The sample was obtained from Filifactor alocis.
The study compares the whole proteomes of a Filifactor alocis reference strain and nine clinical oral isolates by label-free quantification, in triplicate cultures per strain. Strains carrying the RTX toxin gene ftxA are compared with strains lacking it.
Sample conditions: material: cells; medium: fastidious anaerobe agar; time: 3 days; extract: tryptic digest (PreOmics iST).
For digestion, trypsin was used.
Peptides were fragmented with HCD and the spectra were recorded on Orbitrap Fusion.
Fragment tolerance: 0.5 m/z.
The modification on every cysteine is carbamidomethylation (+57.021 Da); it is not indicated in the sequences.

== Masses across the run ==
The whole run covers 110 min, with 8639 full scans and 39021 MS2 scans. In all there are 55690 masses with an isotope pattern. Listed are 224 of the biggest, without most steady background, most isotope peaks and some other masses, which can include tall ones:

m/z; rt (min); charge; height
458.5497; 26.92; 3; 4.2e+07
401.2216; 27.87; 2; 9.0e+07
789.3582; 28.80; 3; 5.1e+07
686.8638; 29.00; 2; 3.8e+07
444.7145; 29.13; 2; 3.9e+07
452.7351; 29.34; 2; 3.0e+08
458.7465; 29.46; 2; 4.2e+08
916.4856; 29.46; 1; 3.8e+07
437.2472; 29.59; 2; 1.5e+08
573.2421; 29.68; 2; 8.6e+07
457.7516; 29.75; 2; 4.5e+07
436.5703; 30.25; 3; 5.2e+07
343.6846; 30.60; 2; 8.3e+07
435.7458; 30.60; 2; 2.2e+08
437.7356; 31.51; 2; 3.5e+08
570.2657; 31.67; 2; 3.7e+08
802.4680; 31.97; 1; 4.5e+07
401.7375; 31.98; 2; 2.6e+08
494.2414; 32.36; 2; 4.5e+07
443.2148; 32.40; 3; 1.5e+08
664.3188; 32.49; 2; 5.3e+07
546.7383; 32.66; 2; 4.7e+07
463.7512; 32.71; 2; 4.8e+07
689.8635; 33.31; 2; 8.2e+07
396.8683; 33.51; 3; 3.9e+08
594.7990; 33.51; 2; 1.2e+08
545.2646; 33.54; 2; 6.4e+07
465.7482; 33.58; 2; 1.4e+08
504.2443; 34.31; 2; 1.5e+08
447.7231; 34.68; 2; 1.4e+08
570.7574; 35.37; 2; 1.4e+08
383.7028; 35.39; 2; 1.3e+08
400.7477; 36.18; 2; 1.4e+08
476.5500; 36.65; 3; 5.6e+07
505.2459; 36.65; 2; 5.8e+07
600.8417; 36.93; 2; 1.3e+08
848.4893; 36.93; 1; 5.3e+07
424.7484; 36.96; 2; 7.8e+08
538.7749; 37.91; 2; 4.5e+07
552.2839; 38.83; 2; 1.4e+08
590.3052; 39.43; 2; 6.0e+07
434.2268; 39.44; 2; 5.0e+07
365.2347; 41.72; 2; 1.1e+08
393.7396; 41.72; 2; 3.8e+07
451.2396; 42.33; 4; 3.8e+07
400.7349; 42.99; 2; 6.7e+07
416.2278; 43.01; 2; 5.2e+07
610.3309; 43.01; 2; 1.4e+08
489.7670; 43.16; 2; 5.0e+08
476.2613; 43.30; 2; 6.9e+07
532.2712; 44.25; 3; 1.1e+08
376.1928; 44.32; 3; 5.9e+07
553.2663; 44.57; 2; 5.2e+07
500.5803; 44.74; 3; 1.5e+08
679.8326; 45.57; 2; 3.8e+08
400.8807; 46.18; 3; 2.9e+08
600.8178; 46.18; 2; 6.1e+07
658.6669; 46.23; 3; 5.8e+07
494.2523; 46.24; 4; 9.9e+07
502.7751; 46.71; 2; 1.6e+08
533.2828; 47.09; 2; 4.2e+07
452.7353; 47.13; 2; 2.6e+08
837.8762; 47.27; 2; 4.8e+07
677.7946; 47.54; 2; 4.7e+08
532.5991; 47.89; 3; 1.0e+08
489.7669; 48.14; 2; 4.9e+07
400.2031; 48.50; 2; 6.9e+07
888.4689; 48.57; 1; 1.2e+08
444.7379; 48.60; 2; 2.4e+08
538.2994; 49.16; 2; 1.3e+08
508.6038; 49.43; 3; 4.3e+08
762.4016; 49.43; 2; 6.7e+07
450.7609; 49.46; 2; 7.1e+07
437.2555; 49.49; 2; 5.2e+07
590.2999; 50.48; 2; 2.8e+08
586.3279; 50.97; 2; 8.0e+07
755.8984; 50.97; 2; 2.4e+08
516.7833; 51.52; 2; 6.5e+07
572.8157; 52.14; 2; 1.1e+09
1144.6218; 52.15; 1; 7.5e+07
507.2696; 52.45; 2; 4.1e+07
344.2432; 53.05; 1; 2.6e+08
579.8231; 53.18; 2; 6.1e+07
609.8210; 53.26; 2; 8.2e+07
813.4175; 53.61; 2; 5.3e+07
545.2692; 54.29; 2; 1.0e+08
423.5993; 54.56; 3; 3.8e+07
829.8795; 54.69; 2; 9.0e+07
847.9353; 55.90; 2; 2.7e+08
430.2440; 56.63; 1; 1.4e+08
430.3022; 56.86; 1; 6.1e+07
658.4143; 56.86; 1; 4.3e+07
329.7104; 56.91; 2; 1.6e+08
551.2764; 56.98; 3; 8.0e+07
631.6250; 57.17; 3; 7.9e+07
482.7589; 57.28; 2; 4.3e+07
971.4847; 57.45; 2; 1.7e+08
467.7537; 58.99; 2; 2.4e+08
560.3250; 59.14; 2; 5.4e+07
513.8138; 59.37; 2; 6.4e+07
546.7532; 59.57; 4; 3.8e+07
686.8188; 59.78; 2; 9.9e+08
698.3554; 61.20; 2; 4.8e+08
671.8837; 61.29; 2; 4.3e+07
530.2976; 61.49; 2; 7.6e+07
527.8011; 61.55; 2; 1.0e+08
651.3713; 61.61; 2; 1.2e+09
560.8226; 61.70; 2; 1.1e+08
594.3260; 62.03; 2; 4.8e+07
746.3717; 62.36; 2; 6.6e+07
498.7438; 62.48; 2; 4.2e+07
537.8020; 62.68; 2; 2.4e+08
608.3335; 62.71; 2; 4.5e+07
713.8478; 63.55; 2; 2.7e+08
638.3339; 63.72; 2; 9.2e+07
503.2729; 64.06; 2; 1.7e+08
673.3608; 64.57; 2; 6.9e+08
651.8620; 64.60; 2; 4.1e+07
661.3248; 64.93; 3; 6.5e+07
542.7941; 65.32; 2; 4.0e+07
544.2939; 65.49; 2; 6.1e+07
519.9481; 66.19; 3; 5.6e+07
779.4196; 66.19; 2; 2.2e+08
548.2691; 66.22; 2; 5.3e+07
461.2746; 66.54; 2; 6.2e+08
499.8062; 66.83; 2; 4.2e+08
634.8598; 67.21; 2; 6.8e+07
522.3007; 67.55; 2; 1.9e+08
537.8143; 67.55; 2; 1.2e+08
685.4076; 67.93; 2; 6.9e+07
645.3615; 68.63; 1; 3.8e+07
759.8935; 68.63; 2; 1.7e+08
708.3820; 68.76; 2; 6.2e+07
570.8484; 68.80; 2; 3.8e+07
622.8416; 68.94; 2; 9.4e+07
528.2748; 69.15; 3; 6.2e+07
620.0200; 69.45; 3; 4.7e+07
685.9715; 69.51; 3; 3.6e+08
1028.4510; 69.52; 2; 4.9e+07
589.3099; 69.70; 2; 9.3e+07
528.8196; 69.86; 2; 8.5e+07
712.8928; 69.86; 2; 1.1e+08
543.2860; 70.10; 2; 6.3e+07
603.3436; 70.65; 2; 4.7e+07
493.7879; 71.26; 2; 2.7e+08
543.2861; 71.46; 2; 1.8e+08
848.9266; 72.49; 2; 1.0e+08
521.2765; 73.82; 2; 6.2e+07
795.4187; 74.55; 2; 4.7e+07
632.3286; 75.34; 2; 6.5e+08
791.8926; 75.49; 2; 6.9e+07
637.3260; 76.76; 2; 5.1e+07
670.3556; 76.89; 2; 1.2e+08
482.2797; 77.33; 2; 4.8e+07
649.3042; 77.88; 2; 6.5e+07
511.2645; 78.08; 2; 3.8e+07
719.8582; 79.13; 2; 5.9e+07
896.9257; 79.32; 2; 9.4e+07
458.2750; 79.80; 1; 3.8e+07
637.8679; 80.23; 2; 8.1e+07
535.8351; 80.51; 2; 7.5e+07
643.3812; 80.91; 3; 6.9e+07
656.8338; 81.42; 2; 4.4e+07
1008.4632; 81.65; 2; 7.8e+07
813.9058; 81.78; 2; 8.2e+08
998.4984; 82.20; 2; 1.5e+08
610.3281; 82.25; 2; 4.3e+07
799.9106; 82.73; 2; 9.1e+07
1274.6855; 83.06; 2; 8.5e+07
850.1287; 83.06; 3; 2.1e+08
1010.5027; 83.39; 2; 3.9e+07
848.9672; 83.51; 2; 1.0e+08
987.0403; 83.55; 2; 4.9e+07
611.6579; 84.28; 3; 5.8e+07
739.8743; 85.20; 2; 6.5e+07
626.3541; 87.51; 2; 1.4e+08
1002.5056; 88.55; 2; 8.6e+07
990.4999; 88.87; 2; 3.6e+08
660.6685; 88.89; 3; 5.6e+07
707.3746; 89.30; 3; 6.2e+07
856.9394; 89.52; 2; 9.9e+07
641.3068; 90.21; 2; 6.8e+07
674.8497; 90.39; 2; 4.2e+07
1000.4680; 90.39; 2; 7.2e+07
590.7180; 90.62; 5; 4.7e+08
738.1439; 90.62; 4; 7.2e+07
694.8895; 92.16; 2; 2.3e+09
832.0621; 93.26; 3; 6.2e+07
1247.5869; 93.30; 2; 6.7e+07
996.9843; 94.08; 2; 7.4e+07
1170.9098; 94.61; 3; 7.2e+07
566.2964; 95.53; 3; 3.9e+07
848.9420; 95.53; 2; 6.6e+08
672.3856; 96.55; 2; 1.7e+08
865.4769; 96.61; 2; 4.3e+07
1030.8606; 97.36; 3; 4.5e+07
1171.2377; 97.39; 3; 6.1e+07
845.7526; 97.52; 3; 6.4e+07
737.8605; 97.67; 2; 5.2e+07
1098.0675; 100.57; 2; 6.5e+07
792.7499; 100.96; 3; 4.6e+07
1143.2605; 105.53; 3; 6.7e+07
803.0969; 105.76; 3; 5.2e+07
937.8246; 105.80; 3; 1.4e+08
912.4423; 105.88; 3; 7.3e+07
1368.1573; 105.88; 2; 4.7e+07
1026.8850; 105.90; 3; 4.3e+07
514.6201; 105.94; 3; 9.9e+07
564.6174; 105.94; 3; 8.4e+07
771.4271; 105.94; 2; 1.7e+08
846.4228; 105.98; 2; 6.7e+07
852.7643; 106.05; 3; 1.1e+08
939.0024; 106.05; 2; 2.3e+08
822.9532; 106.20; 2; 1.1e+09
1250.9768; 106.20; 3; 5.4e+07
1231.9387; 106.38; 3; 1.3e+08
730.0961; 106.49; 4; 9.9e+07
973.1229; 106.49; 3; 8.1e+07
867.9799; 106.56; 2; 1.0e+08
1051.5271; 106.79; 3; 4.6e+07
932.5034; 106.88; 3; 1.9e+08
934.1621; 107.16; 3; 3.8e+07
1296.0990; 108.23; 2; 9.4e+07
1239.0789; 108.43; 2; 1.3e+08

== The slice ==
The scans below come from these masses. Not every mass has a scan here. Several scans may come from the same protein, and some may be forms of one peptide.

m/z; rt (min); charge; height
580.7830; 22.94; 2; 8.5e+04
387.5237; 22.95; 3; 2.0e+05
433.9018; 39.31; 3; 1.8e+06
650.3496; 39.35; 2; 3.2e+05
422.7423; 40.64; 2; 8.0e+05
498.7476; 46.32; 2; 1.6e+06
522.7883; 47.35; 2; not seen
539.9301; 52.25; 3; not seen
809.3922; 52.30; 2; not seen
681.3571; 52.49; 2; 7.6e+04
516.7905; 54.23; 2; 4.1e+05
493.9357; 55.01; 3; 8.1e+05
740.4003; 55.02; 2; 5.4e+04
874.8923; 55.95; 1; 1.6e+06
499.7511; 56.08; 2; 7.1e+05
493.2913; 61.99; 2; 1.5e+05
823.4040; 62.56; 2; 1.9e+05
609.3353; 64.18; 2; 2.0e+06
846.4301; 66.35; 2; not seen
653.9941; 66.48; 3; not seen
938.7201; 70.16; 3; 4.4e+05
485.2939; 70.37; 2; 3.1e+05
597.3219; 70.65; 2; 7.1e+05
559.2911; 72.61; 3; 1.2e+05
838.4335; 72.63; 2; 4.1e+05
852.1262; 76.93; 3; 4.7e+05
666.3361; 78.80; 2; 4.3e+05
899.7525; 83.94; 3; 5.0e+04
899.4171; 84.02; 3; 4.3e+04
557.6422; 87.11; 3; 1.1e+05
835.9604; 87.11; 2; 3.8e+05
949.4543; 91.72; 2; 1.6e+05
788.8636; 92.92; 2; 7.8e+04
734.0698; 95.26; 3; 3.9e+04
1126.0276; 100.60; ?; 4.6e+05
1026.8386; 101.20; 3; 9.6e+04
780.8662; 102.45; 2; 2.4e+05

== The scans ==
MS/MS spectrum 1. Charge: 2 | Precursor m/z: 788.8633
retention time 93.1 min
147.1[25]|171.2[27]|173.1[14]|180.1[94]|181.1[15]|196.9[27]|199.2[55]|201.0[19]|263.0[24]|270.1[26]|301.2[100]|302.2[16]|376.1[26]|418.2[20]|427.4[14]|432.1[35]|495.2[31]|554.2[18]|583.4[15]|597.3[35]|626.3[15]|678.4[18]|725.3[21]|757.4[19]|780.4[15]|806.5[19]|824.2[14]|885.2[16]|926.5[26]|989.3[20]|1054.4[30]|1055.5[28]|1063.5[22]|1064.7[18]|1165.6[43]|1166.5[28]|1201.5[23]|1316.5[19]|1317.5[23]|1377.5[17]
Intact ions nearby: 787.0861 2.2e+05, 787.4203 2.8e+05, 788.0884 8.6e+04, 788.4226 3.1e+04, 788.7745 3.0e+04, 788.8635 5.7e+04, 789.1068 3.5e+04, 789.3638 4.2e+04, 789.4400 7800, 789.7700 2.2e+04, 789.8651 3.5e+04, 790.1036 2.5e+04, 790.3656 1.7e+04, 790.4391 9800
Best hit: LM(ox)DFGAFAEFMPGK (prob. 99%)
Protein: Polyribonucleotide nucleotidyltransferase (pnp, D6GRX8)
Annotation: 147.1 (y1), 301.2 (y3), 376.1 (b3), 432.1 (y4), 495.2 (a4), 926.5 (y8), 1054.4 (y10), 1201.5 (y11), 1316.5 (y12)

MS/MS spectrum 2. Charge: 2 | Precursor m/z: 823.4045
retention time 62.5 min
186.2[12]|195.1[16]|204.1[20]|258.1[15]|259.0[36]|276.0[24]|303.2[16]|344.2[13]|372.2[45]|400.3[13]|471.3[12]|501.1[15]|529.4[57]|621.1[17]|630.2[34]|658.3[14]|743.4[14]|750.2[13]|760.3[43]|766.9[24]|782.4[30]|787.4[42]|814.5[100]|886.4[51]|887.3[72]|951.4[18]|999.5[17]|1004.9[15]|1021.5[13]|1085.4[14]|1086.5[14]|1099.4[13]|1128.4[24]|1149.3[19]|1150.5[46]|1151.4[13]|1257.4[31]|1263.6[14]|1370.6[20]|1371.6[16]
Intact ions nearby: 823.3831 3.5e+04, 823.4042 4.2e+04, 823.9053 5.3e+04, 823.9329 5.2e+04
Best hit: QM(ox)IEEIVEEPEVGK (prob. 99%)
Protein: Polyribonucleotide nucleotidyltransferase (pnp, D6GRX8)
Annotation: 186.2 (y2-H2O), 204.1 (y2), 258.1 (b2-H2O), 259.0 (b2-NH3), 276.0 (b2), 303.2 (y3), 372.2 (b3-NH3), 501.1 (b4-NH3), 529.4 (y5), 630.2 (b5-NH3), 658.3 (y6), 743.4 (b6-NH3), 760.3 (b6), 787.4 (y7), 814.5 (precursor-H2O^2), 886.4 (y8), 999.5 (y9), 1099.4 (b9-H2O), 1128.4 (y10), 1257.4 (y11), 1370.6 (y12), 1371.6 (y12 M+1)

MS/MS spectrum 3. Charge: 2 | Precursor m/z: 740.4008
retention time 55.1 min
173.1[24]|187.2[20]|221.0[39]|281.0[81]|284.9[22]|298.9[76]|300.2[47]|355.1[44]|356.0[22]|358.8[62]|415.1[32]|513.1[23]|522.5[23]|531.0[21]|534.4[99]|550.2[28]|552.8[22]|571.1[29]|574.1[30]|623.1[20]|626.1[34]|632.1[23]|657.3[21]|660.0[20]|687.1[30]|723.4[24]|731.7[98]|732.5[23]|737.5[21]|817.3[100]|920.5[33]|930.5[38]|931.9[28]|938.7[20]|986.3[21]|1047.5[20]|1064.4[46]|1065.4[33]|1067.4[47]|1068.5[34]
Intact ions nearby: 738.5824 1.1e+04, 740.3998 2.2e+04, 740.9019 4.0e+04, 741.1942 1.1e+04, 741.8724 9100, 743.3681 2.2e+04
Best hit: EGLIHISQADIQR (prob. 90%)
Protein: Polyribonucleotide nucleotidyltransferase (pnp, D6GRX8)
Annotation: 300.2 (b3), 513.1 (y4-H2O), 531.0 (y4), 534.4 (y9^2), 550.2 (b5), 731.7 (precursor-H2O^2), 817.3 (y7), 930.5 (y8), 1047.5 (b10-NH3), 1064.4 (b10), 1065.4 (b10 M+1), 1067.4 (y9), 1068.5 (y9 M+1)

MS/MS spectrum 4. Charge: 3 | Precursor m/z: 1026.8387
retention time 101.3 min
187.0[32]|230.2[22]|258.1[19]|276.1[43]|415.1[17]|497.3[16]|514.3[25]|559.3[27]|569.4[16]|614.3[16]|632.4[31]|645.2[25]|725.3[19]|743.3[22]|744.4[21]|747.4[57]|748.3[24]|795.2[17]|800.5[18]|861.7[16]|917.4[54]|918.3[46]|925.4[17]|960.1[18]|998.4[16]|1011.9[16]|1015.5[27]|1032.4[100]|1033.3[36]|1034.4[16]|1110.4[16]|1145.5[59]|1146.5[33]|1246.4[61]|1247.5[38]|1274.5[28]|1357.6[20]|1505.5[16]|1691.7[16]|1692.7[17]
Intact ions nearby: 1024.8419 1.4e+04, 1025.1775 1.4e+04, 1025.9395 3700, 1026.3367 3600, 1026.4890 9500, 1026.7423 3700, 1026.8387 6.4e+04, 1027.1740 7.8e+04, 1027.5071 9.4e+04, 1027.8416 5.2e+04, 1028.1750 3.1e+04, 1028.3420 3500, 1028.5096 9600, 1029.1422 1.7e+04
Best hit: GQTQVMSVTTLGALGEMQTLDGLDENIEK (prob. 99%)
Protein: Polyribonucleotide nucleotidyltransferase (pnp, D6GRX8)
Annotation: 258.1 (y2-H2O), 276.1 (y2), 415.1 (b4), 497.3 (b5-NH3), 514.3 (b5), 614.3 (y5-H2O), 632.4 (y5), 645.2 (b6), 747.4 (y6), 748.3 (y6 M+1), 917.4 (y8), 1032.4 (y9), 1033.3 (y9 M+1), 1110.4 (b22^2), 1145.5 (y10), 1246.4 (y11), 1247.5 (y11 M+1), 1274.5 (b13), 1357.6 (y12-NH3), 1505.5 (y13), 1691.7 (y15), 1692.7 (y15 M+1)

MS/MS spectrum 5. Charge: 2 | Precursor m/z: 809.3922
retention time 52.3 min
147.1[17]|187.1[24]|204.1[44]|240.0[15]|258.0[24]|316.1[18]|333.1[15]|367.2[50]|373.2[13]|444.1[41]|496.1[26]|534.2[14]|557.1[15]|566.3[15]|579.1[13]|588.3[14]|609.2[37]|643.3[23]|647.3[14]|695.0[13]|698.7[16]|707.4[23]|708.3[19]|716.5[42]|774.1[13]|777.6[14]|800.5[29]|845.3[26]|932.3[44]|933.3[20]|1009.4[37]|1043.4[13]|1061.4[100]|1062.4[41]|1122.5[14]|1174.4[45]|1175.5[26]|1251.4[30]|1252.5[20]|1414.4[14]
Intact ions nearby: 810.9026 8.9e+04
Best hit: ADEQIESHVLEYGK (prob. 99%)
Protein: Polyribonucleotide nucleotidyltransferase (pnp, D6GRX8)
Annotation: 147.1 (y1), 187.1 (b2), 204.1 (y2), 316.1 (b3), 367.2 (y3), 444.1 (b4), 496.1 (y4), 557.1 (b5), 609.2 (y5), 707.4 (y12-H2O^2), 716.5 (y12^2), 774.1 (y13^2), 800.5 (precursor-H2O^2), 845.3 (y7), 932.3 (y8), 933.3 (y8 M+1), 1009.4 (b9), 1043.4 (y9-H2O), 1061.4 (y9), 1062.4 (y9 M+1), 1122.5 (b10), 1174.4 (y10), 1175.5 (y10 M+1), 1251.4 (b11), 1252.5 (b11 M+1), 1414.4 (b12)

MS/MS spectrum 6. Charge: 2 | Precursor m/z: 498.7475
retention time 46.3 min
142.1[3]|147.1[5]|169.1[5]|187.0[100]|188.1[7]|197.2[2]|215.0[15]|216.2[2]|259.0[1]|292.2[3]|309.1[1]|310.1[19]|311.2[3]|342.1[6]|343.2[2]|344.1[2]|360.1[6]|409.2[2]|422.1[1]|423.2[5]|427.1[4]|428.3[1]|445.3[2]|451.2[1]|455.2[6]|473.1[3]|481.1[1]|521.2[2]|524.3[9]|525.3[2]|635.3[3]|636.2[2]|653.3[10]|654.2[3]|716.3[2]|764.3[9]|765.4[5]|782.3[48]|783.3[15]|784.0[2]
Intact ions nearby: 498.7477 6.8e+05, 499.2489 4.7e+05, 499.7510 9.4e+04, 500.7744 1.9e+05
Best hit: DVEETIYK (prob. 99%)
Protein: Polyribonucleotide nucleotidyltransferase (pnp, D6GRX8)
Annotation: 147.1 (y1), 187.0 (a2), 215.0 (b2), 292.2 (y2-H2O), 310.1 (y2), 344.1 (b3), 423.2 (y3), 455.2 (b4-H2O), 473.1 (b4), 524.3 (y4), 525.3 (y4 M+1), 635.3 (y5-H2O), 653.3 (y5), 654.2 (y5 M+1), 764.3 (y6-H2O), 782.3 (y6), 783.3 (y6 M+1)

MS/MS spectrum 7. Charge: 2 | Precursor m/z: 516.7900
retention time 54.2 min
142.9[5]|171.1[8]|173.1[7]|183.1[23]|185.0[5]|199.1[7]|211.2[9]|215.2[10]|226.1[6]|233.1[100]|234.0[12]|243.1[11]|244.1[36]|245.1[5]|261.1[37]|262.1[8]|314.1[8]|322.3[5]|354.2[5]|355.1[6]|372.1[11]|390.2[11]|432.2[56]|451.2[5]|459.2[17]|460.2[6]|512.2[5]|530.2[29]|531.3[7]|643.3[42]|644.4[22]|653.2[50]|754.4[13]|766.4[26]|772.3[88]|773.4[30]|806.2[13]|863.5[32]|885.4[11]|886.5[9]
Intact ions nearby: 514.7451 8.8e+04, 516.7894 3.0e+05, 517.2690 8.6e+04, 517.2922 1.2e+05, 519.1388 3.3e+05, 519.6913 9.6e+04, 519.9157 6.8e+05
Best hit: FLELASQPK (prob. 99%)
Protein: Endolytic murein transglycosylase (mltG, D6GSE8)
Annotation: 226.1 (y2-H2O), 233.1 (a2), 243.1 (b2-H2O), 244.1 (y2), 261.1 (b2), 322.3 (y6^2), 354.2 (y3-H2O), 355.1 (y3-NH3), 372.1 (b3-H2O or y3), 390.2 (b3), 459.2 (y4), 460.2 (y4 M+1), 512.2 (y5-H2O), 530.2 (y5), 531.3 (y5 M+1), 643.3 (y6), 644.4 (y6 M+1), 754.4 (y7-H2O), 772.3 (y7), 773.4 (y7 M+1), 885.4 (y8)

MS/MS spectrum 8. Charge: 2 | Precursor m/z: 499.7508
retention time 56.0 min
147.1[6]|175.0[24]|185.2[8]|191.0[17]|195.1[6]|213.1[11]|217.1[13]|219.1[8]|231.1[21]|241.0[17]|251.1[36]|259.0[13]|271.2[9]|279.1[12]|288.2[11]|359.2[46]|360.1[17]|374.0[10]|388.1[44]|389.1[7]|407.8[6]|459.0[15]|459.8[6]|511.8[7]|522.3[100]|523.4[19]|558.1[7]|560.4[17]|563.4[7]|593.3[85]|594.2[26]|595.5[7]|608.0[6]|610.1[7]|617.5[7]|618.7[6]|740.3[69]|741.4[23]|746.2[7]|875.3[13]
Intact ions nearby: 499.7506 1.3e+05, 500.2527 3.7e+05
Best hit: EEFAYAIR (prob. 99%)
Protein: Polyribonucleotide nucleotidyltransferase (pnp, D6GRX8)
Annotation: 175.0 (y1), 231.1 (a2), 241.0 (b2-H2O), 259.0 (b2), 271.2 (y2-NH3), 288.2 (y2), 359.2 (y3), 388.1 (b3-H2O), 522.3 (y4), 523.4 (y4 M+1), 593.3 (y5), 594.2 (y5 M+1), 740.3 (y6), 741.4 (y6 M+1)

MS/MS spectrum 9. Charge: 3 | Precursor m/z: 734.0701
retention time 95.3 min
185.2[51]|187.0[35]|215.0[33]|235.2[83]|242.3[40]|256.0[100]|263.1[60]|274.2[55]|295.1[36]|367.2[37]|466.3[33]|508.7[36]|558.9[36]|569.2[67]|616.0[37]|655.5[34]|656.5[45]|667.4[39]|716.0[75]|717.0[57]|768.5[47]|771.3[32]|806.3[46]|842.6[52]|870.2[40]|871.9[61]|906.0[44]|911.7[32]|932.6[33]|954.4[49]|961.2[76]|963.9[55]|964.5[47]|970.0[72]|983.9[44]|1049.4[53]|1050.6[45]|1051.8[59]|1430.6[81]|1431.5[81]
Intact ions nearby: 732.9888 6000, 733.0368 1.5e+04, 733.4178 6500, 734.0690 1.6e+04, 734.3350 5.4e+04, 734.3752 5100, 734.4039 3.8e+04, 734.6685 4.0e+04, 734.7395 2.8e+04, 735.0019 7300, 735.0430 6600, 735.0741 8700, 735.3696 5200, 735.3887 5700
Best hit: SSVIAALKPADTDYLFFLTK (prob. 90%)
Protein: Endolytic murein transglycosylase (mltG, D6GSE8)
Annotation: 274.2 (b3), 466.3 (y7^2), 655.5 (y5), 667.4 (y11^2), 716.0 (y12^2), 768.5 (y6), 871.9 (y15^2), 963.9 (y17^2), 1430.6 (y12), 1431.5 (y12 M+1)

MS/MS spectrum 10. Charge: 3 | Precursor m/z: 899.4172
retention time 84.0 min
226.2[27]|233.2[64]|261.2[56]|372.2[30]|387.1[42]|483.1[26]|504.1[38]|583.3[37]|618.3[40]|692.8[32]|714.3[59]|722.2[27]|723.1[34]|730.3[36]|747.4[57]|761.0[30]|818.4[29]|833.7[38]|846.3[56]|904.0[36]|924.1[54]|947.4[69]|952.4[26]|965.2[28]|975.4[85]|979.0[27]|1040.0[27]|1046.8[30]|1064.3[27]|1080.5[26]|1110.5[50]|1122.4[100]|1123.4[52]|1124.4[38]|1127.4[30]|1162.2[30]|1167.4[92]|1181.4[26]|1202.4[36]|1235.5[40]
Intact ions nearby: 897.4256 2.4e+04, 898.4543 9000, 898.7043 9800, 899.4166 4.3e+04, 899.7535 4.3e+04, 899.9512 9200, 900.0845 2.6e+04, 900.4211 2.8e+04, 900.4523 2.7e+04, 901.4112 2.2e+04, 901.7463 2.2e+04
Best hit: ADLSPVDSTDSNMQLFEVENGSNVK (prob. 90%)
Protein: Endolytic murein transglycosylase (mltG, D6GSE8)
Annotation: 387.1 (b4), 504.1 (y5), 583.3 (b6), 618.3 (y6), 722.2 (b14-H2O^2), 747.4 (y7), 846.3 (y8), 975.4 (y9), 1040.0 (b19^2), 1122.4 (y10), 1123.4 (y10 M+1), 1202.4 (b12), 1235.5 (y11)

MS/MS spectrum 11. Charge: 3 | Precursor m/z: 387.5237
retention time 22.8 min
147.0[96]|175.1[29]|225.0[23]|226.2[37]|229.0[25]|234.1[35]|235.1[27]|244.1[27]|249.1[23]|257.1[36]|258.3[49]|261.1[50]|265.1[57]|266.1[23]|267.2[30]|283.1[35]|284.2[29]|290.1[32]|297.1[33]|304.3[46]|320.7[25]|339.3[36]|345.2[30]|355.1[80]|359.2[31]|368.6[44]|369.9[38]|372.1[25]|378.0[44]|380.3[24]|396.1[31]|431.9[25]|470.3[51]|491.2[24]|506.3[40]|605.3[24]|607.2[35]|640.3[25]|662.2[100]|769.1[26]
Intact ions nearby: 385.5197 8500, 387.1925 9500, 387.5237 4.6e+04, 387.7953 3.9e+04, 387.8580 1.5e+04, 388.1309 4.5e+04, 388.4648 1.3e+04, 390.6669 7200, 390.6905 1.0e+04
Best hit: VYEEHLENK (prob. 95%)
Protein: Endolytic murein transglycosylase (mltG, D6GSE8)
Annotation: 147.0 (y1), 244.1 (y2-NH3), 261.1 (y2), 320.7 (y5^2 or b5-H2O^2), 372.1 (y3-H2O), 640.3 (y5), 769.1 (y6)

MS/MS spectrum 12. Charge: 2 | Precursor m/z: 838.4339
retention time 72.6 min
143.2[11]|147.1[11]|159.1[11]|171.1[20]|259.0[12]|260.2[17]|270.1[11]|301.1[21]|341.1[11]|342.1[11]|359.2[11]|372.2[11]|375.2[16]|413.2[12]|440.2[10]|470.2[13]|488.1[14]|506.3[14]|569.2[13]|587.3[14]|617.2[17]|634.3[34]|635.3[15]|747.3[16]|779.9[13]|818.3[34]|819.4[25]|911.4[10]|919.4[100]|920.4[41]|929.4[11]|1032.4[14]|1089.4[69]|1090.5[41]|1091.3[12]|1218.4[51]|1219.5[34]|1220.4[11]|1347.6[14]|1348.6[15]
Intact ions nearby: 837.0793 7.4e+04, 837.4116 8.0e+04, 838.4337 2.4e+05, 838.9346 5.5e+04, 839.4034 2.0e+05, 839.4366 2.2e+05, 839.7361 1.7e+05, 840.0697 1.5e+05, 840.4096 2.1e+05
Best hit: VAGTEEGITAIQMDIK (prob. 99%)
Protein: Polyribonucleotide nucleotidyltransferase (pnp, D6GRX8)
Annotation: 143.2 (a2), 147.1 (y1), 171.1 (b2), 260.2 (y2), 301.1 (a4), 375.2 (y3), 440.2 (b5-H2O), 488.1 (y4-H2O), 506.3 (y4), 569.2 (b6-H2O), 587.3 (b6), 617.2 (y5-NH3), 634.3 (y5), 635.3 (y5 M+1), 747.3 (y6), 779.9 (y15-H2O^2), 818.3 (y7), 911.4 (b10-H2O), 919.4 (y8), 920.4 (y8 M+1), 929.4 (b10), 1032.4 (y9), 1089.4 (y10), 1090.5 (y10 M+1), 1218.4 (y11), 1219.5 (y11 M+1), 1347.6 (y12)

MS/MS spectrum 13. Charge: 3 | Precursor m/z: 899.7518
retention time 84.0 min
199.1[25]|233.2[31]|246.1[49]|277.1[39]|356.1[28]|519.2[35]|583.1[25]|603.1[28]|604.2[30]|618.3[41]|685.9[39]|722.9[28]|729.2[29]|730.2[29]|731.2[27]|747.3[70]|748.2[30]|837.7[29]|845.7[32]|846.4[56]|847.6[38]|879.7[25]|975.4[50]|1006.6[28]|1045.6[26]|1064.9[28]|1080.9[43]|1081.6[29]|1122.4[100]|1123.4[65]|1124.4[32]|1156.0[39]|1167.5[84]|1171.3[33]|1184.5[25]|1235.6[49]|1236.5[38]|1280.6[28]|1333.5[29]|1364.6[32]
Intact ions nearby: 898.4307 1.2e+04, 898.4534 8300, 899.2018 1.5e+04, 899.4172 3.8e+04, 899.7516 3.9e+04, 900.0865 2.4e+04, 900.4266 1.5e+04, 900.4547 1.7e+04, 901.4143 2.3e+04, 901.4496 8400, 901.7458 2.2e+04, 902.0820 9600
Best hit: ADLSPVDSTDSNMQLFEVENGSNVK as its M+1 isotope (prob. 90%)
Protein: Endolytic murein transglycosylase (mltG, D6GSE8)
Annotation: 246.1 (y2), 618.3 (y6), 747.3 (y7), 748.2 (y7 M+1), 846.4 (y8), 847.6 (y8 M+1), 975.4 (y9 or b18^2), 1122.4 (y10), 1123.4 (y10 M+1), 1184.5 (b12-H2O), 1235.6 (y11), 1236.5 (y11 M+1), 1333.5 (b13)

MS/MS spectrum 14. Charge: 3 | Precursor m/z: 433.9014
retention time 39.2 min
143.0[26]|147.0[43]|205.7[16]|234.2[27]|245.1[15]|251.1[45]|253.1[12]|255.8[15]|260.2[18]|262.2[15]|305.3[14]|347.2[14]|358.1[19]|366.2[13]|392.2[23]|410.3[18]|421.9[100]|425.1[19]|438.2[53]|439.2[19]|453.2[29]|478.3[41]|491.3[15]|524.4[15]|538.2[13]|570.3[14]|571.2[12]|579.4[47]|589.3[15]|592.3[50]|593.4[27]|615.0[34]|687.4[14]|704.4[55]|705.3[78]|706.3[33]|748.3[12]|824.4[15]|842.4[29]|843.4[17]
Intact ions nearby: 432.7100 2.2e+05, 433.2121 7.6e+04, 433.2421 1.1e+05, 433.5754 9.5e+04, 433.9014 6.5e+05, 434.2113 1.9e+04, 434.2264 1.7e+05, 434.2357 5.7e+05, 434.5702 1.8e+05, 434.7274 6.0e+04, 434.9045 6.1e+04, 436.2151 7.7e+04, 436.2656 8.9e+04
Best hit: AASDLHLTVSGTK (prob. 99%)
Protein: Polyribonucleotide nucleotidyltransferase (pnp, D6GRX8)
Annotation: 143.0 (b2), 147.0 (y1), 305.3 (y3), 392.2 (y4), 410.3 (y12^3), 421.9 (y8^2), 478.3 (y9^2), 491.3 (y5), 579.4 (y11^2), 592.3 (y6), 615.0 (y12^2), 705.3 (y7), 706.3 (y7 M+1), 842.4 (y8), 843.4 (y8 M+1)

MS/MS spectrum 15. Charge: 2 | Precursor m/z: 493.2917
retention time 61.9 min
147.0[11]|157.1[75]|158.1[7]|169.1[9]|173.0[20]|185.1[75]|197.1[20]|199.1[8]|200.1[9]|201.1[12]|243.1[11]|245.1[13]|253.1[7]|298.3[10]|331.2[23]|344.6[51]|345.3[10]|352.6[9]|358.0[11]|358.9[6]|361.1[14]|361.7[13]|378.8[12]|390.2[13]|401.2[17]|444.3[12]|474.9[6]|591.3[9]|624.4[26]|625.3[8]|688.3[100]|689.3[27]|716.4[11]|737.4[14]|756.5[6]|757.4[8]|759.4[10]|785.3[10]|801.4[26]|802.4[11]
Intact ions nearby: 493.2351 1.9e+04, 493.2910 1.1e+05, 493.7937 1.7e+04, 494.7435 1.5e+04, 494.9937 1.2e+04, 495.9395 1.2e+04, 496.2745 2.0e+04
Best hit: AILPM(ox)LPSK (prob. 99%)
Protein: Polyribonucleotide nucleotidyltransferase (pnp, D6GRX8)
Annotation: 147.0 (y1), 157.1 (a2), 185.1 (b2), 298.3 (b3), 331.2 (y3), 344.6 (y6^2), 401.2 (y7^2), 444.3 (y4), 591.3 (y5), 688.3 (y6), 689.3 (y6 M+1), 801.4 (y7), 802.4 (y7 M+1)

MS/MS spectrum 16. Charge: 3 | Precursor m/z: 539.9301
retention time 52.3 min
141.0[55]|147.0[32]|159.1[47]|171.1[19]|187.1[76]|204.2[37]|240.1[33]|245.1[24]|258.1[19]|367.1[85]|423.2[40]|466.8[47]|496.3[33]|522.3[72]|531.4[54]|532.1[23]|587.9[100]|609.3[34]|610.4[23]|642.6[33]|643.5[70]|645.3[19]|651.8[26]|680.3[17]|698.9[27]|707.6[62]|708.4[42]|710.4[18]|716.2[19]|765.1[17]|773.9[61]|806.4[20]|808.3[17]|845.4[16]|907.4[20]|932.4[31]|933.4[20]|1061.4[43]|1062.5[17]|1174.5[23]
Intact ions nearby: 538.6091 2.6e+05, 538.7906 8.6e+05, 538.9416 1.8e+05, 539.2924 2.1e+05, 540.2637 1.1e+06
The same neutral mass as scan 5, at another charge and at about the same time. Shared peaks include scan 5's y4, y5, y7, y8, y9, y10, y12^2 and y13^2.
Best hit: ADEQIESHVLEYGK (prob. 99%)
Protein: Polyribonucleotide nucleotidyltransferase (pnp, D6GRX8)
Annotation: 147.0 (y1), 159.1 (a2), 187.1 (b2), 204.2 (y2), 367.1 (y3), 423.2 (y7^2), 466.8 (y8^2), 496.3 (y4), 531.4 (y9^2), 587.9 (y10^2), 609.3 (y5), 651.8 (y11^2), 698.9 (b12-H2O^2), 707.6 (b12^2 or y12-H2O^2), 716.2 (y12^2), 765.1 (y13-H2O^2 or y13-NH3^2), 773.9 (y13^2), 845.4 (y7), 932.4 (y8), 933.4 (y8 M+1), 1061.4 (y9), 1062.5 (y9 M+1), 1174.5 (y10)

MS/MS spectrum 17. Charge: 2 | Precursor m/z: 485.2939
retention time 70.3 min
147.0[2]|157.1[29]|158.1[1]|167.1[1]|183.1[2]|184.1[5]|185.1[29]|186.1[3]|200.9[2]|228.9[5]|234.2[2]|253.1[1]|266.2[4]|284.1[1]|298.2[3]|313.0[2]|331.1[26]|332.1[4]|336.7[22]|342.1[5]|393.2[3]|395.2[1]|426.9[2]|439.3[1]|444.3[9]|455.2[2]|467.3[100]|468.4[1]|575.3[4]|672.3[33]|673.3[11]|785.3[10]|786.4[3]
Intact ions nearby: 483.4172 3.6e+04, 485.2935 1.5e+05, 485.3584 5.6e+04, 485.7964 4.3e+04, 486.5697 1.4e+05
Against scan 15, the neutral mass is about 16.00 Da lighter. The peaks in common include that scan's b2, b3, y1, y3 and y4. Shifted by that mass, divided by the ion's charge: scan 15's y5 to 575.3, y6 to 672.3, y6^2 to 336.7, y7 to 785.3, y7^2 to 393.2.
Best hit: AILPMLPSK (prob. 99%)
Protein: Polyribonucleotide nucleotidyltransferase (pnp, D6GRX8)
Annotation: 147.0 (y1), 157.1 (a2), 167.1 (b2-H2O), 185.1 (b2), 298.2 (b3), 313.0 (y3-H2O), 331.1 (y3), 336.7 (y6^2), 393.2 (y7^2), 395.2 (b4), 444.3 (y4), 575.3 (y5), 672.3 (y6), 673.3 (y6 M+1), 785.3 (y7), 786.4 (y7 M+1)

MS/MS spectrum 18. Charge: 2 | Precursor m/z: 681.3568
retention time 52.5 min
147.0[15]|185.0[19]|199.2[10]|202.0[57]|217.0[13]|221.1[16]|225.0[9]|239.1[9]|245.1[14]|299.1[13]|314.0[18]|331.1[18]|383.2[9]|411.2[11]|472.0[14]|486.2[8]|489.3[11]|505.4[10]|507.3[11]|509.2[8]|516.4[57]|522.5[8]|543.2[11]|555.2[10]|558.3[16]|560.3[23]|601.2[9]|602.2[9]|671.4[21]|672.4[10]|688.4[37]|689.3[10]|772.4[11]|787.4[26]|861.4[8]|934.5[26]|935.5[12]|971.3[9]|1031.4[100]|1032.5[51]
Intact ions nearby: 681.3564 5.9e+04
Best hit: SNEPFVQAQTLK (prob. 99%)
Protein: Flavoprotein family protein (HMPREF0389_01289, D6GT51)
Annotation: 147.0 (y1), 185.0 (b2-NH3), 202.0 (b2), 314.0 (b3-NH3), 331.1 (b3), 411.2 (b4-NH3), 489.3 (y4), 516.4 (y9^2), 543.2 (y5-NH3), 558.3 (b5-NH3), 560.3 (y5), 688.4 (y6), 689.3 (y6 M+1), 787.4 (y7), 934.5 (y8), 935.5 (y8 M+1), 1031.4 (y9), 1032.5 (y9 M+1)

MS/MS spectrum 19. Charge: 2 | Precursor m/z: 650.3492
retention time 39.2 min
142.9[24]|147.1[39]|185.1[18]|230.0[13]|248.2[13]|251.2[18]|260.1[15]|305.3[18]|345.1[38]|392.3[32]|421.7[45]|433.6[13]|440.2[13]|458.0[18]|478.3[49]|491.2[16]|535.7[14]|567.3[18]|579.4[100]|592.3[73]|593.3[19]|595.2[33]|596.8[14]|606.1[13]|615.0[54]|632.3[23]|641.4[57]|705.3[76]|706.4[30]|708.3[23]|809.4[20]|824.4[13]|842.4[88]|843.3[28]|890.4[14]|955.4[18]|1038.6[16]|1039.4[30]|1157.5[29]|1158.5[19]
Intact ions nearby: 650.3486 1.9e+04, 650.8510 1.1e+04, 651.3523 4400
The same neutral mass as scan 14, at another charge and at about the same time. Recurring here: that scan's y5, y6, y7, y8, y8^2, y9^2, y11^2 and y12^2.
Best hit: AASDLHLTVSGTK (prob. 99%)
Protein: Polyribonucleotide nucleotidyltransferase (pnp, D6GRX8)
Annotation: 142.9 (b2), 147.1 (y1), 230.0 (b3), 248.2 (y2), 305.3 (y3), 345.1 (b4), 392.3 (y4), 421.7 (y8^2), 440.2 (b5-H2O), 458.0 (b5), 478.3 (y9^2), 491.2 (y5), 535.7 (y10^2), 567.3 (a6), 579.4 (y11^2), 592.3 (y6), 593.3 (y6 M+1), 595.2 (b6), 615.0 (y12^2), 641.4 (precursor-H2O^2), 705.3 (y7), 706.4 (y7 M+1), 708.3 (b7), 809.4 (b8), 824.4 (y8-H2O), 842.4 (y8), 843.3 (y8 M+1), 890.4 (b9-H2O), 955.4 (y9), 1157.5 (y11), 1158.5 (y11 M+1)

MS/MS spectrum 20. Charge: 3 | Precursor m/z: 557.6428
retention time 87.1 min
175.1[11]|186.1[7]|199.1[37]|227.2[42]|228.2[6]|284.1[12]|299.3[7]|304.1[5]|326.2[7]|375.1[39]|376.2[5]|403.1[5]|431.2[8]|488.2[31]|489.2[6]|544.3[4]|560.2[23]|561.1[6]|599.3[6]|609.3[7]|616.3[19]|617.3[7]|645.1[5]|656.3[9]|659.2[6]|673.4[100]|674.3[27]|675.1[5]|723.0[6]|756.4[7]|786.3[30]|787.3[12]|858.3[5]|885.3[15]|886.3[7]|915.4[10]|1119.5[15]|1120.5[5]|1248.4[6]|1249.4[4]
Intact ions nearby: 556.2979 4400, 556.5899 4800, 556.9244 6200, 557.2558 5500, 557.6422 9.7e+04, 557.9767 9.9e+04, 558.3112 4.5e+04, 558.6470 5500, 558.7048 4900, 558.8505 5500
Best hit: IIVPEGFEIGQIAER (prob. 99%)
Protein: Endolytic murein transglycosylase (mltG, D6GSE8)
Annotation: 175.1 (y1), 199.1 (a2), 227.2 (b2), 304.1 (y2), 326.2 (b3), 375.1 (y3), 376.2 (y3 M+1), 488.2 (y4), 489.2 (y4 M+1), 560.2 (y10^2), 599.3 (y5-NH3), 609.3 (b6), 616.3 (y5), 617.3 (y5 M+1), 656.3 (y6-NH3), 673.4 (y6), 674.3 (y6 M+1), 723.0 (y13^2), 756.4 (b7), 786.3 (y7), 787.3 (y7 M+1), 885.3 (b8), 886.3 (b8 M+1), 915.4 (y8), 1119.5 (y10), 1120.5 (y10 M+1)

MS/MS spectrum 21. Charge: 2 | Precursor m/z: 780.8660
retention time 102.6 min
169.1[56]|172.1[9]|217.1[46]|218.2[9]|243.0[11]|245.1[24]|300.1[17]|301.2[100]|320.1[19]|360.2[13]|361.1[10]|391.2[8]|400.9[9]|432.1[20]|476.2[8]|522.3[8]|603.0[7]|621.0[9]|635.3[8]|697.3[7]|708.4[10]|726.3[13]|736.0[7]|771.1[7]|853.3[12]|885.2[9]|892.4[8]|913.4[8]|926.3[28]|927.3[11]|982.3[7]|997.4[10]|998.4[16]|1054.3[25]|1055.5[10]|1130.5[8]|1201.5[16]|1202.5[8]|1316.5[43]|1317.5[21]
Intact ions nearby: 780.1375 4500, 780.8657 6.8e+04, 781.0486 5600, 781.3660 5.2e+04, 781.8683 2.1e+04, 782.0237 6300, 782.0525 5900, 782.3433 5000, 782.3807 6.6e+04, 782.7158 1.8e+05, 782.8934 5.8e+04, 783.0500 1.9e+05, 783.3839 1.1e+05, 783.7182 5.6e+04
Compared with scan 1, this peptide measures about 15.99 Da lighter. The peaks in common include that scan's y3, y4, y8, y10, y11 and y12. Shifted by that mass: that scan's b3 to 360.2.
Best hit: LMDFGAFAEFMPGK (prob. 99%)
Protein: Polyribonucleotide nucleotidyltransferase (pnp, D6GRX8)
Annotation: 217.1 (a2), 245.1 (b2), 301.2 (y3), 360.2 (b3), 432.1 (y4), 635.3 (b6), 708.4 (y6), 853.3 (b8), 926.3 (y8), 927.3 (y8 M+1), 982.3 (b9), 997.4 (y9), 1054.3 (y10), 1201.5 (y11), 1202.5 (y11 M+1), 1316.5 (y12), 1317.5 (y12 M+1)

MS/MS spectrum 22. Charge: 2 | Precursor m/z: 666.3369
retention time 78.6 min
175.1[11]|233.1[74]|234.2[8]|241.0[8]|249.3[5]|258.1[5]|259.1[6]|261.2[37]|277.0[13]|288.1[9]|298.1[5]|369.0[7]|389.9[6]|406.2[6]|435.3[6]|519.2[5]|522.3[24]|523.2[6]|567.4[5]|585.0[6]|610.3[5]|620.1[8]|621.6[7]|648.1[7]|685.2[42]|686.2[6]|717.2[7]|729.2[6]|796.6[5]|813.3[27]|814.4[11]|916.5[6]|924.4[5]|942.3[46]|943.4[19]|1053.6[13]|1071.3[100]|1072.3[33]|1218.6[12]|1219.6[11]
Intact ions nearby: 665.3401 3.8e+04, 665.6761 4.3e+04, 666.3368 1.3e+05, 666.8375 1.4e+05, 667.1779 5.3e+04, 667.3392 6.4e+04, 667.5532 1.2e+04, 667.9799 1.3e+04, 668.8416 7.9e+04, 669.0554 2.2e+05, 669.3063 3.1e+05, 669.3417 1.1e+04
Best hit: LFEEQYSFLR (prob. 99%)
Protein: Endolytic murein transglycosylase (mltG, D6GSE8)
Annotation: 175.1 (y1), 233.1 (a2), 261.2 (b2), 288.1 (y2), 435.3 (y3), 519.2 (b4), 522.3 (y4), 523.2 (y4 M+1), 685.2 (y5), 686.2 (y5 M+1), 813.3 (y6), 814.4 (y6 M+1), 924.4 (y7-H2O), 942.3 (y7), 943.4 (y7 M+1), 1053.6 (y8-H2O), 1071.3 (y8), 1072.3 (y8 M+1), 1218.6 (y9), 1219.6 (y9 M+1)

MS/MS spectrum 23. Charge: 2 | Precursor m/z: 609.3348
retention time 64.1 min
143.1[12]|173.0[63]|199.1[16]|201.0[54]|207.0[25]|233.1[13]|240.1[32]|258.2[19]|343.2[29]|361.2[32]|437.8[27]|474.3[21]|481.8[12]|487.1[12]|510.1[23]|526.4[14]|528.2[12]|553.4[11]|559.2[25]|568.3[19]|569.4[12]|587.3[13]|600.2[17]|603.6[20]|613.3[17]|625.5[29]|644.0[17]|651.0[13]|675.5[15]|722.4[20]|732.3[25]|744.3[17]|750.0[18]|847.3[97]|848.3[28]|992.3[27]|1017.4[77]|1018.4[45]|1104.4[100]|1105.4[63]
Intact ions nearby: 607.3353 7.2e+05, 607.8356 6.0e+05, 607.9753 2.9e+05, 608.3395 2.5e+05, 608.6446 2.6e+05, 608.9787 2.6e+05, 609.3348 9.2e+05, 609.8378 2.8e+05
Best hit: ISGIDEEILTK (prob. 99%)
Protein: Polyribonucleotide nucleotidyltransferase (pnp, D6GRX8)
Annotation: 173.0 (a2), 201.0 (b2), 240.1 (b3-H2O), 258.2 (b3), 343.2 (a4 or y3-H2O), 361.2 (y3), 474.3 (y4), 600.2 (precursor-H2O^2), 732.3 (y6), 744.3 (b7), 847.3 (y7), 848.3 (y7 M+1), 1017.4 (y9), 1018.4 (y9 M+1), 1104.4 (y10), 1105.4 (y10 M+1)

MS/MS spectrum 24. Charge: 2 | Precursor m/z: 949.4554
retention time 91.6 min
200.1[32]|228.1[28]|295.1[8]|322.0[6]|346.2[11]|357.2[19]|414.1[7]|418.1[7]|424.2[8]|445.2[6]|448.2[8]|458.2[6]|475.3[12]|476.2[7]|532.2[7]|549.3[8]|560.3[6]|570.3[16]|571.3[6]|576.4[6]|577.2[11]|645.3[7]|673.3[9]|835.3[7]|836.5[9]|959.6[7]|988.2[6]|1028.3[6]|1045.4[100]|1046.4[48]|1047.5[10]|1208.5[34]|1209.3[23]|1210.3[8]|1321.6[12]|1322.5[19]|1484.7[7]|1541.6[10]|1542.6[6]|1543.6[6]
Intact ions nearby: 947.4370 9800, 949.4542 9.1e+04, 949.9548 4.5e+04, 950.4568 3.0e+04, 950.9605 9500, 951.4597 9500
Best hit: NLEGYLYPNTYFFEK (prob. 99%)
Protein: Endolytic murein transglycosylase (mltG, D6GSE8)
Annotation: 200.1 (a2), 228.1 (b2), 357.2 (b3), 414.1 (b4), 549.3 (a5), 560.3 (b5-NH3), 570.3 (y4), 571.3 (y4 M+1), 577.2 (b5), 673.3 (b6-NH3), 835.3 (b7-H2O), 1028.3 (y8-NH3), 1045.4 (y8), 1046.4 (y8 M+1), 1208.5 (y9), 1209.3 (y9 M+1), 1321.6 (y10), 1484.7 (y11), 1541.6 (y12), 1542.6 (y12 M+1)

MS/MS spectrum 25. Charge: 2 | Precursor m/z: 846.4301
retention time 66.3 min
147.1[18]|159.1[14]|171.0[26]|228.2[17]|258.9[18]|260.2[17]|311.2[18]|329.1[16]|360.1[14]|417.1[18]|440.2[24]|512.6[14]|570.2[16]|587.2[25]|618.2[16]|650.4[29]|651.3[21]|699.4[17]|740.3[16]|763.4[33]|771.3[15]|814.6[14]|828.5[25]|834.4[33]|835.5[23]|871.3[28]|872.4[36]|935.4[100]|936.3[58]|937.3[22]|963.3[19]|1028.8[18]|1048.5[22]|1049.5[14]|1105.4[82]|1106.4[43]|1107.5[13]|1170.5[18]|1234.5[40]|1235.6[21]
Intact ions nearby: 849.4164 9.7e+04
Relative to scan 12, this peptide measures about 15.99 Da heavier. The peaks in common include scan 12's b2, b6, y1 and y2. Moved by the same mass: scan 12's y5 to 650.4, y6 to 763.4, y7 to 834.4, y8 to 935.4, y9 to 1048.5.
Best hit: VAGTEEGITAIQM(ox)DIK (prob. 99%)
Protein: Polyribonucleotide nucleotidyltransferase (pnp, D6GRX8)
Annotation: 147.1 (y1), 171.0 (b2), 228.2 (b3), 260.2 (y2), 311.2 (b4-H2O), 329.1 (b4), 440.2 (b5-H2O), 570.2 (b6-NH3), 587.2 (b6), 650.4 (y5), 763.4 (y6), 834.4 (y7), 935.4 (y8), 936.3 (y8 M+1), 1048.5 (y9), 1049.5 (y9 M+1), 1105.4 (y10), 1106.4 (y10 M+1), 1170.5 (b12), 1234.5 (y11), 1235.6 (y11 M+1)

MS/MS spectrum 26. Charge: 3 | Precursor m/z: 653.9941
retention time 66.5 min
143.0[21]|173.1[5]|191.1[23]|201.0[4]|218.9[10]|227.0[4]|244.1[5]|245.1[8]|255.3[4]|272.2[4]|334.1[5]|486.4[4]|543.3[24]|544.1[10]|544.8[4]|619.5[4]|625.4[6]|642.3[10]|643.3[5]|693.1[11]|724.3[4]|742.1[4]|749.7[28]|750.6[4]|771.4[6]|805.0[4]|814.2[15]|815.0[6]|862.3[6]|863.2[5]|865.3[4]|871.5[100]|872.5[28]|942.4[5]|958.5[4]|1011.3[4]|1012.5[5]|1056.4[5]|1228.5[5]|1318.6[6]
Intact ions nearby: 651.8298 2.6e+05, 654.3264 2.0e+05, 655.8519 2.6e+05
Best hit: SMDEIRPISCEVGTLPR (prob. 99%)
Protein: Polyribonucleotide nucleotidyltransferase (pnp, D6GRX8)
Annotation: 191.1 (a2), 201.0 (b2-H2O), 218.9 (b2), 255.3 (y2-NH3), 272.2 (y2), 334.1 (b3), 486.4 (y4), 543.3 (y5), 544.1 (y5 M+1), 642.3 (y6), 643.3 (y6 M+1), 693.1 (y12^2), 749.7 (y13^2), 771.4 (y7), 805.0 (y14-H2O^2), 814.2 (y14^2), 871.5 (y15^2), 942.4 (b8), 1012.5 (b9-NH3), 1228.5 (y11), 1318.6 (b11)

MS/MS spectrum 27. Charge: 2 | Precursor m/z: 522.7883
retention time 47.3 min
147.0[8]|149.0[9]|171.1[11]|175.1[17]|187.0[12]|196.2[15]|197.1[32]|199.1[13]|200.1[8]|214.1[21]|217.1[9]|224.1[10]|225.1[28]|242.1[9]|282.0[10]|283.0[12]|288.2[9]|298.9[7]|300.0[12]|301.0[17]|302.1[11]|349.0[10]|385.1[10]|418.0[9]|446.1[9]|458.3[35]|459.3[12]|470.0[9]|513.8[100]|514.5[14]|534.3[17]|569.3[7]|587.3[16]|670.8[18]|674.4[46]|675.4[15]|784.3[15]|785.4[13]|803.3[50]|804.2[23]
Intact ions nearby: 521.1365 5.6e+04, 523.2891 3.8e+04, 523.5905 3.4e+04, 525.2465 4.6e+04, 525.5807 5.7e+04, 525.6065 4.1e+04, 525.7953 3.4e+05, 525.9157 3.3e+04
Best hit: QLESEGLIR (prob. 99%)
Protein: Endolytic murein transglycosylase (mltG, D6GSE8)
Annotation: 175.1 (y1), 214.1 (a2), 224.1 (b2-H2O), 225.1 (b2-NH3), 242.1 (b2), 288.2 (y2), 458.3 (y4), 459.3 (y4 M+1), 513.8 (precursor-H2O^2), 587.3 (y5), 674.4 (y6), 675.4 (y6 M+1), 803.3 (y7), 804.2 (y7 M+1)

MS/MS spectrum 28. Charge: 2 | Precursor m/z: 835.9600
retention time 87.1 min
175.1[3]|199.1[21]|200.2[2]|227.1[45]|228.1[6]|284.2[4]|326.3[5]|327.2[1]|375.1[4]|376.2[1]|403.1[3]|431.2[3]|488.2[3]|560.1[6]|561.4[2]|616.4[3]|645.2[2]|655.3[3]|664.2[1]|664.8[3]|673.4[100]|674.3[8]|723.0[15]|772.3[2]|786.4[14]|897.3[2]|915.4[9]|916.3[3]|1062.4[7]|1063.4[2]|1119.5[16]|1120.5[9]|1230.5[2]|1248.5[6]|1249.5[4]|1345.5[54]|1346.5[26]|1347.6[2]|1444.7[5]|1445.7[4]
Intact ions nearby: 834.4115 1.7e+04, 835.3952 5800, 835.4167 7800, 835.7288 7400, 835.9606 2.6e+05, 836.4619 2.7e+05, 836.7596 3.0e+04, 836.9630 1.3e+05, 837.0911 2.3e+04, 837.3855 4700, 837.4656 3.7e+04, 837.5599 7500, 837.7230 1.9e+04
Same neutral mass as scan 20, at another charge and at about the same time. The peaks in common include that scan's y1, y3, y4, y7, y8, y10, y10^2 and y13^2.
Best hit: IIVPEGFEIGQIAER (prob. 99%)
Protein: Endolytic murein transglycosylase (mltG, D6GSE8)
Annotation: 175.1 (y1), 199.1 (a2), 227.1 (b2), 326.3 (b3), 375.1 (y3), 376.2 (y3 M+1), 488.2 (y4), 560.1 (y10^2), 655.3 (y6-H2O), 673.4 (y6 or y12^2), 723.0 (y13^2), 786.4 (y7), 915.4 (y8), 916.3 (y8 M+1), 1062.4 (y9), 1063.4 (y9 M+1), 1119.5 (y10), 1120.5 (y10 M+1), 1230.5 (y11-H2O), 1248.5 (y11), 1249.5 (y11 M+1), 1345.5 (y12), 1346.5 (y12 M+1), 1444.7 (y13), 1445.7 (y13 M+1)

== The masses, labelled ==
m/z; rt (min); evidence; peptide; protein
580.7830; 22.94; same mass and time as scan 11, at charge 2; VYEEHLENK; mltG
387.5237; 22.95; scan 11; VYEEHLENK; mltG
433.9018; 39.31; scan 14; AASDLHLTVSGTK; pnp
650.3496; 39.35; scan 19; AASDLHLTVSGTK; pnp
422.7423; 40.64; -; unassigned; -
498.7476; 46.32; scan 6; DVEETIYK; pnp
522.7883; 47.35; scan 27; QLESEGLIR; mltG
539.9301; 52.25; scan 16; ADEQIESHVLEYGK; pnp
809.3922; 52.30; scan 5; ADEQIESHVLEYGK; pnp
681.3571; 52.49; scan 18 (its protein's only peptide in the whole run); SNEPFVQAQTLK; Flavoprotein family protein (D6GT51) (rests on one peptide)
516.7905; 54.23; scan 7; FLELASQPK; mltG
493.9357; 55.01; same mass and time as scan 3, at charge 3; EGLIHISQADIQR; pnp
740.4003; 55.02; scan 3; EGLIHISQADIQR; pnp
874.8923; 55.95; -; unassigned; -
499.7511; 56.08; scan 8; EEFAYAIR; pnp
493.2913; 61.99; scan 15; AILPM(ox)LPSK; pnp
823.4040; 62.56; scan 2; QM(ox)IEEIVEEPEVGK; pnp
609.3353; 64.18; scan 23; ISGIDEEILTK; pnp
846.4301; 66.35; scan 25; VAGTEEGITAIQM(ox)DIK; pnp
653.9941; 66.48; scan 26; SMDEIRPISCEVGTLPR; pnp
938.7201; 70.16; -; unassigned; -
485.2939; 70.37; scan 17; AILPMLPSK; pnp
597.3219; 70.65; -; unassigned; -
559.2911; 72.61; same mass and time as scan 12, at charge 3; VAGTEEGITAIQMDIK; pnp
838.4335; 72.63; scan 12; VAGTEEGITAIQMDIK; pnp
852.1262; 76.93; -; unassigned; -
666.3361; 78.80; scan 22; LFEEQYSFLR; mltG
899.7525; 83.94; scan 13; ADLSPVDSTDSNMQLFEVENGSNVK as its M+1 isotope; mltG
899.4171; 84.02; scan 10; ADLSPVDSTDSNMQLFEVENGSNVK; mltG
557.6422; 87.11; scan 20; IIVPEGFEIGQIAER; mltG
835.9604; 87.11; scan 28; IIVPEGFEIGQIAER; mltG
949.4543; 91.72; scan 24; NLEGYLYPNTYFFEK; mltG
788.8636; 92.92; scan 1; LM(ox)DFGAFAEFMPGK; pnp
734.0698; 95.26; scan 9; SSVIAALKPADTDYLFFLTK; mltG
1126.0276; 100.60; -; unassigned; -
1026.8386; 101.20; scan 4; GQTQVMSVTTLGALGEMQTLDGLDENIEK; pnp
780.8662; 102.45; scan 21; LMDFGAFAEFMPGK; pnp

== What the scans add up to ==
- Scans 1, 2, 3, 4, 5, 6, 8, 12, 14, 15, 16, 17, 19, 21, 23, 25 and 26: 12 peptides of Polyribonucleotide nucleotidyltransferase (pnp, D6GRX8). These scans cover residues 169-181, 236-249, 289-296, 317-333, 343-371, 407-423, 492-518, 607-620 and 629-655 of its 726 residues.
- Scans 7, 9, 10, 11, 13, 20, 22, 24, 27 and 28: 8 peptides of Endolytic murein transglycosylase (mltG, D6GSE8). These scans cover residues 26-50, 55-63, 111-125, 137-155, 161-175, 293-312 and 324-332 of its 337 residues.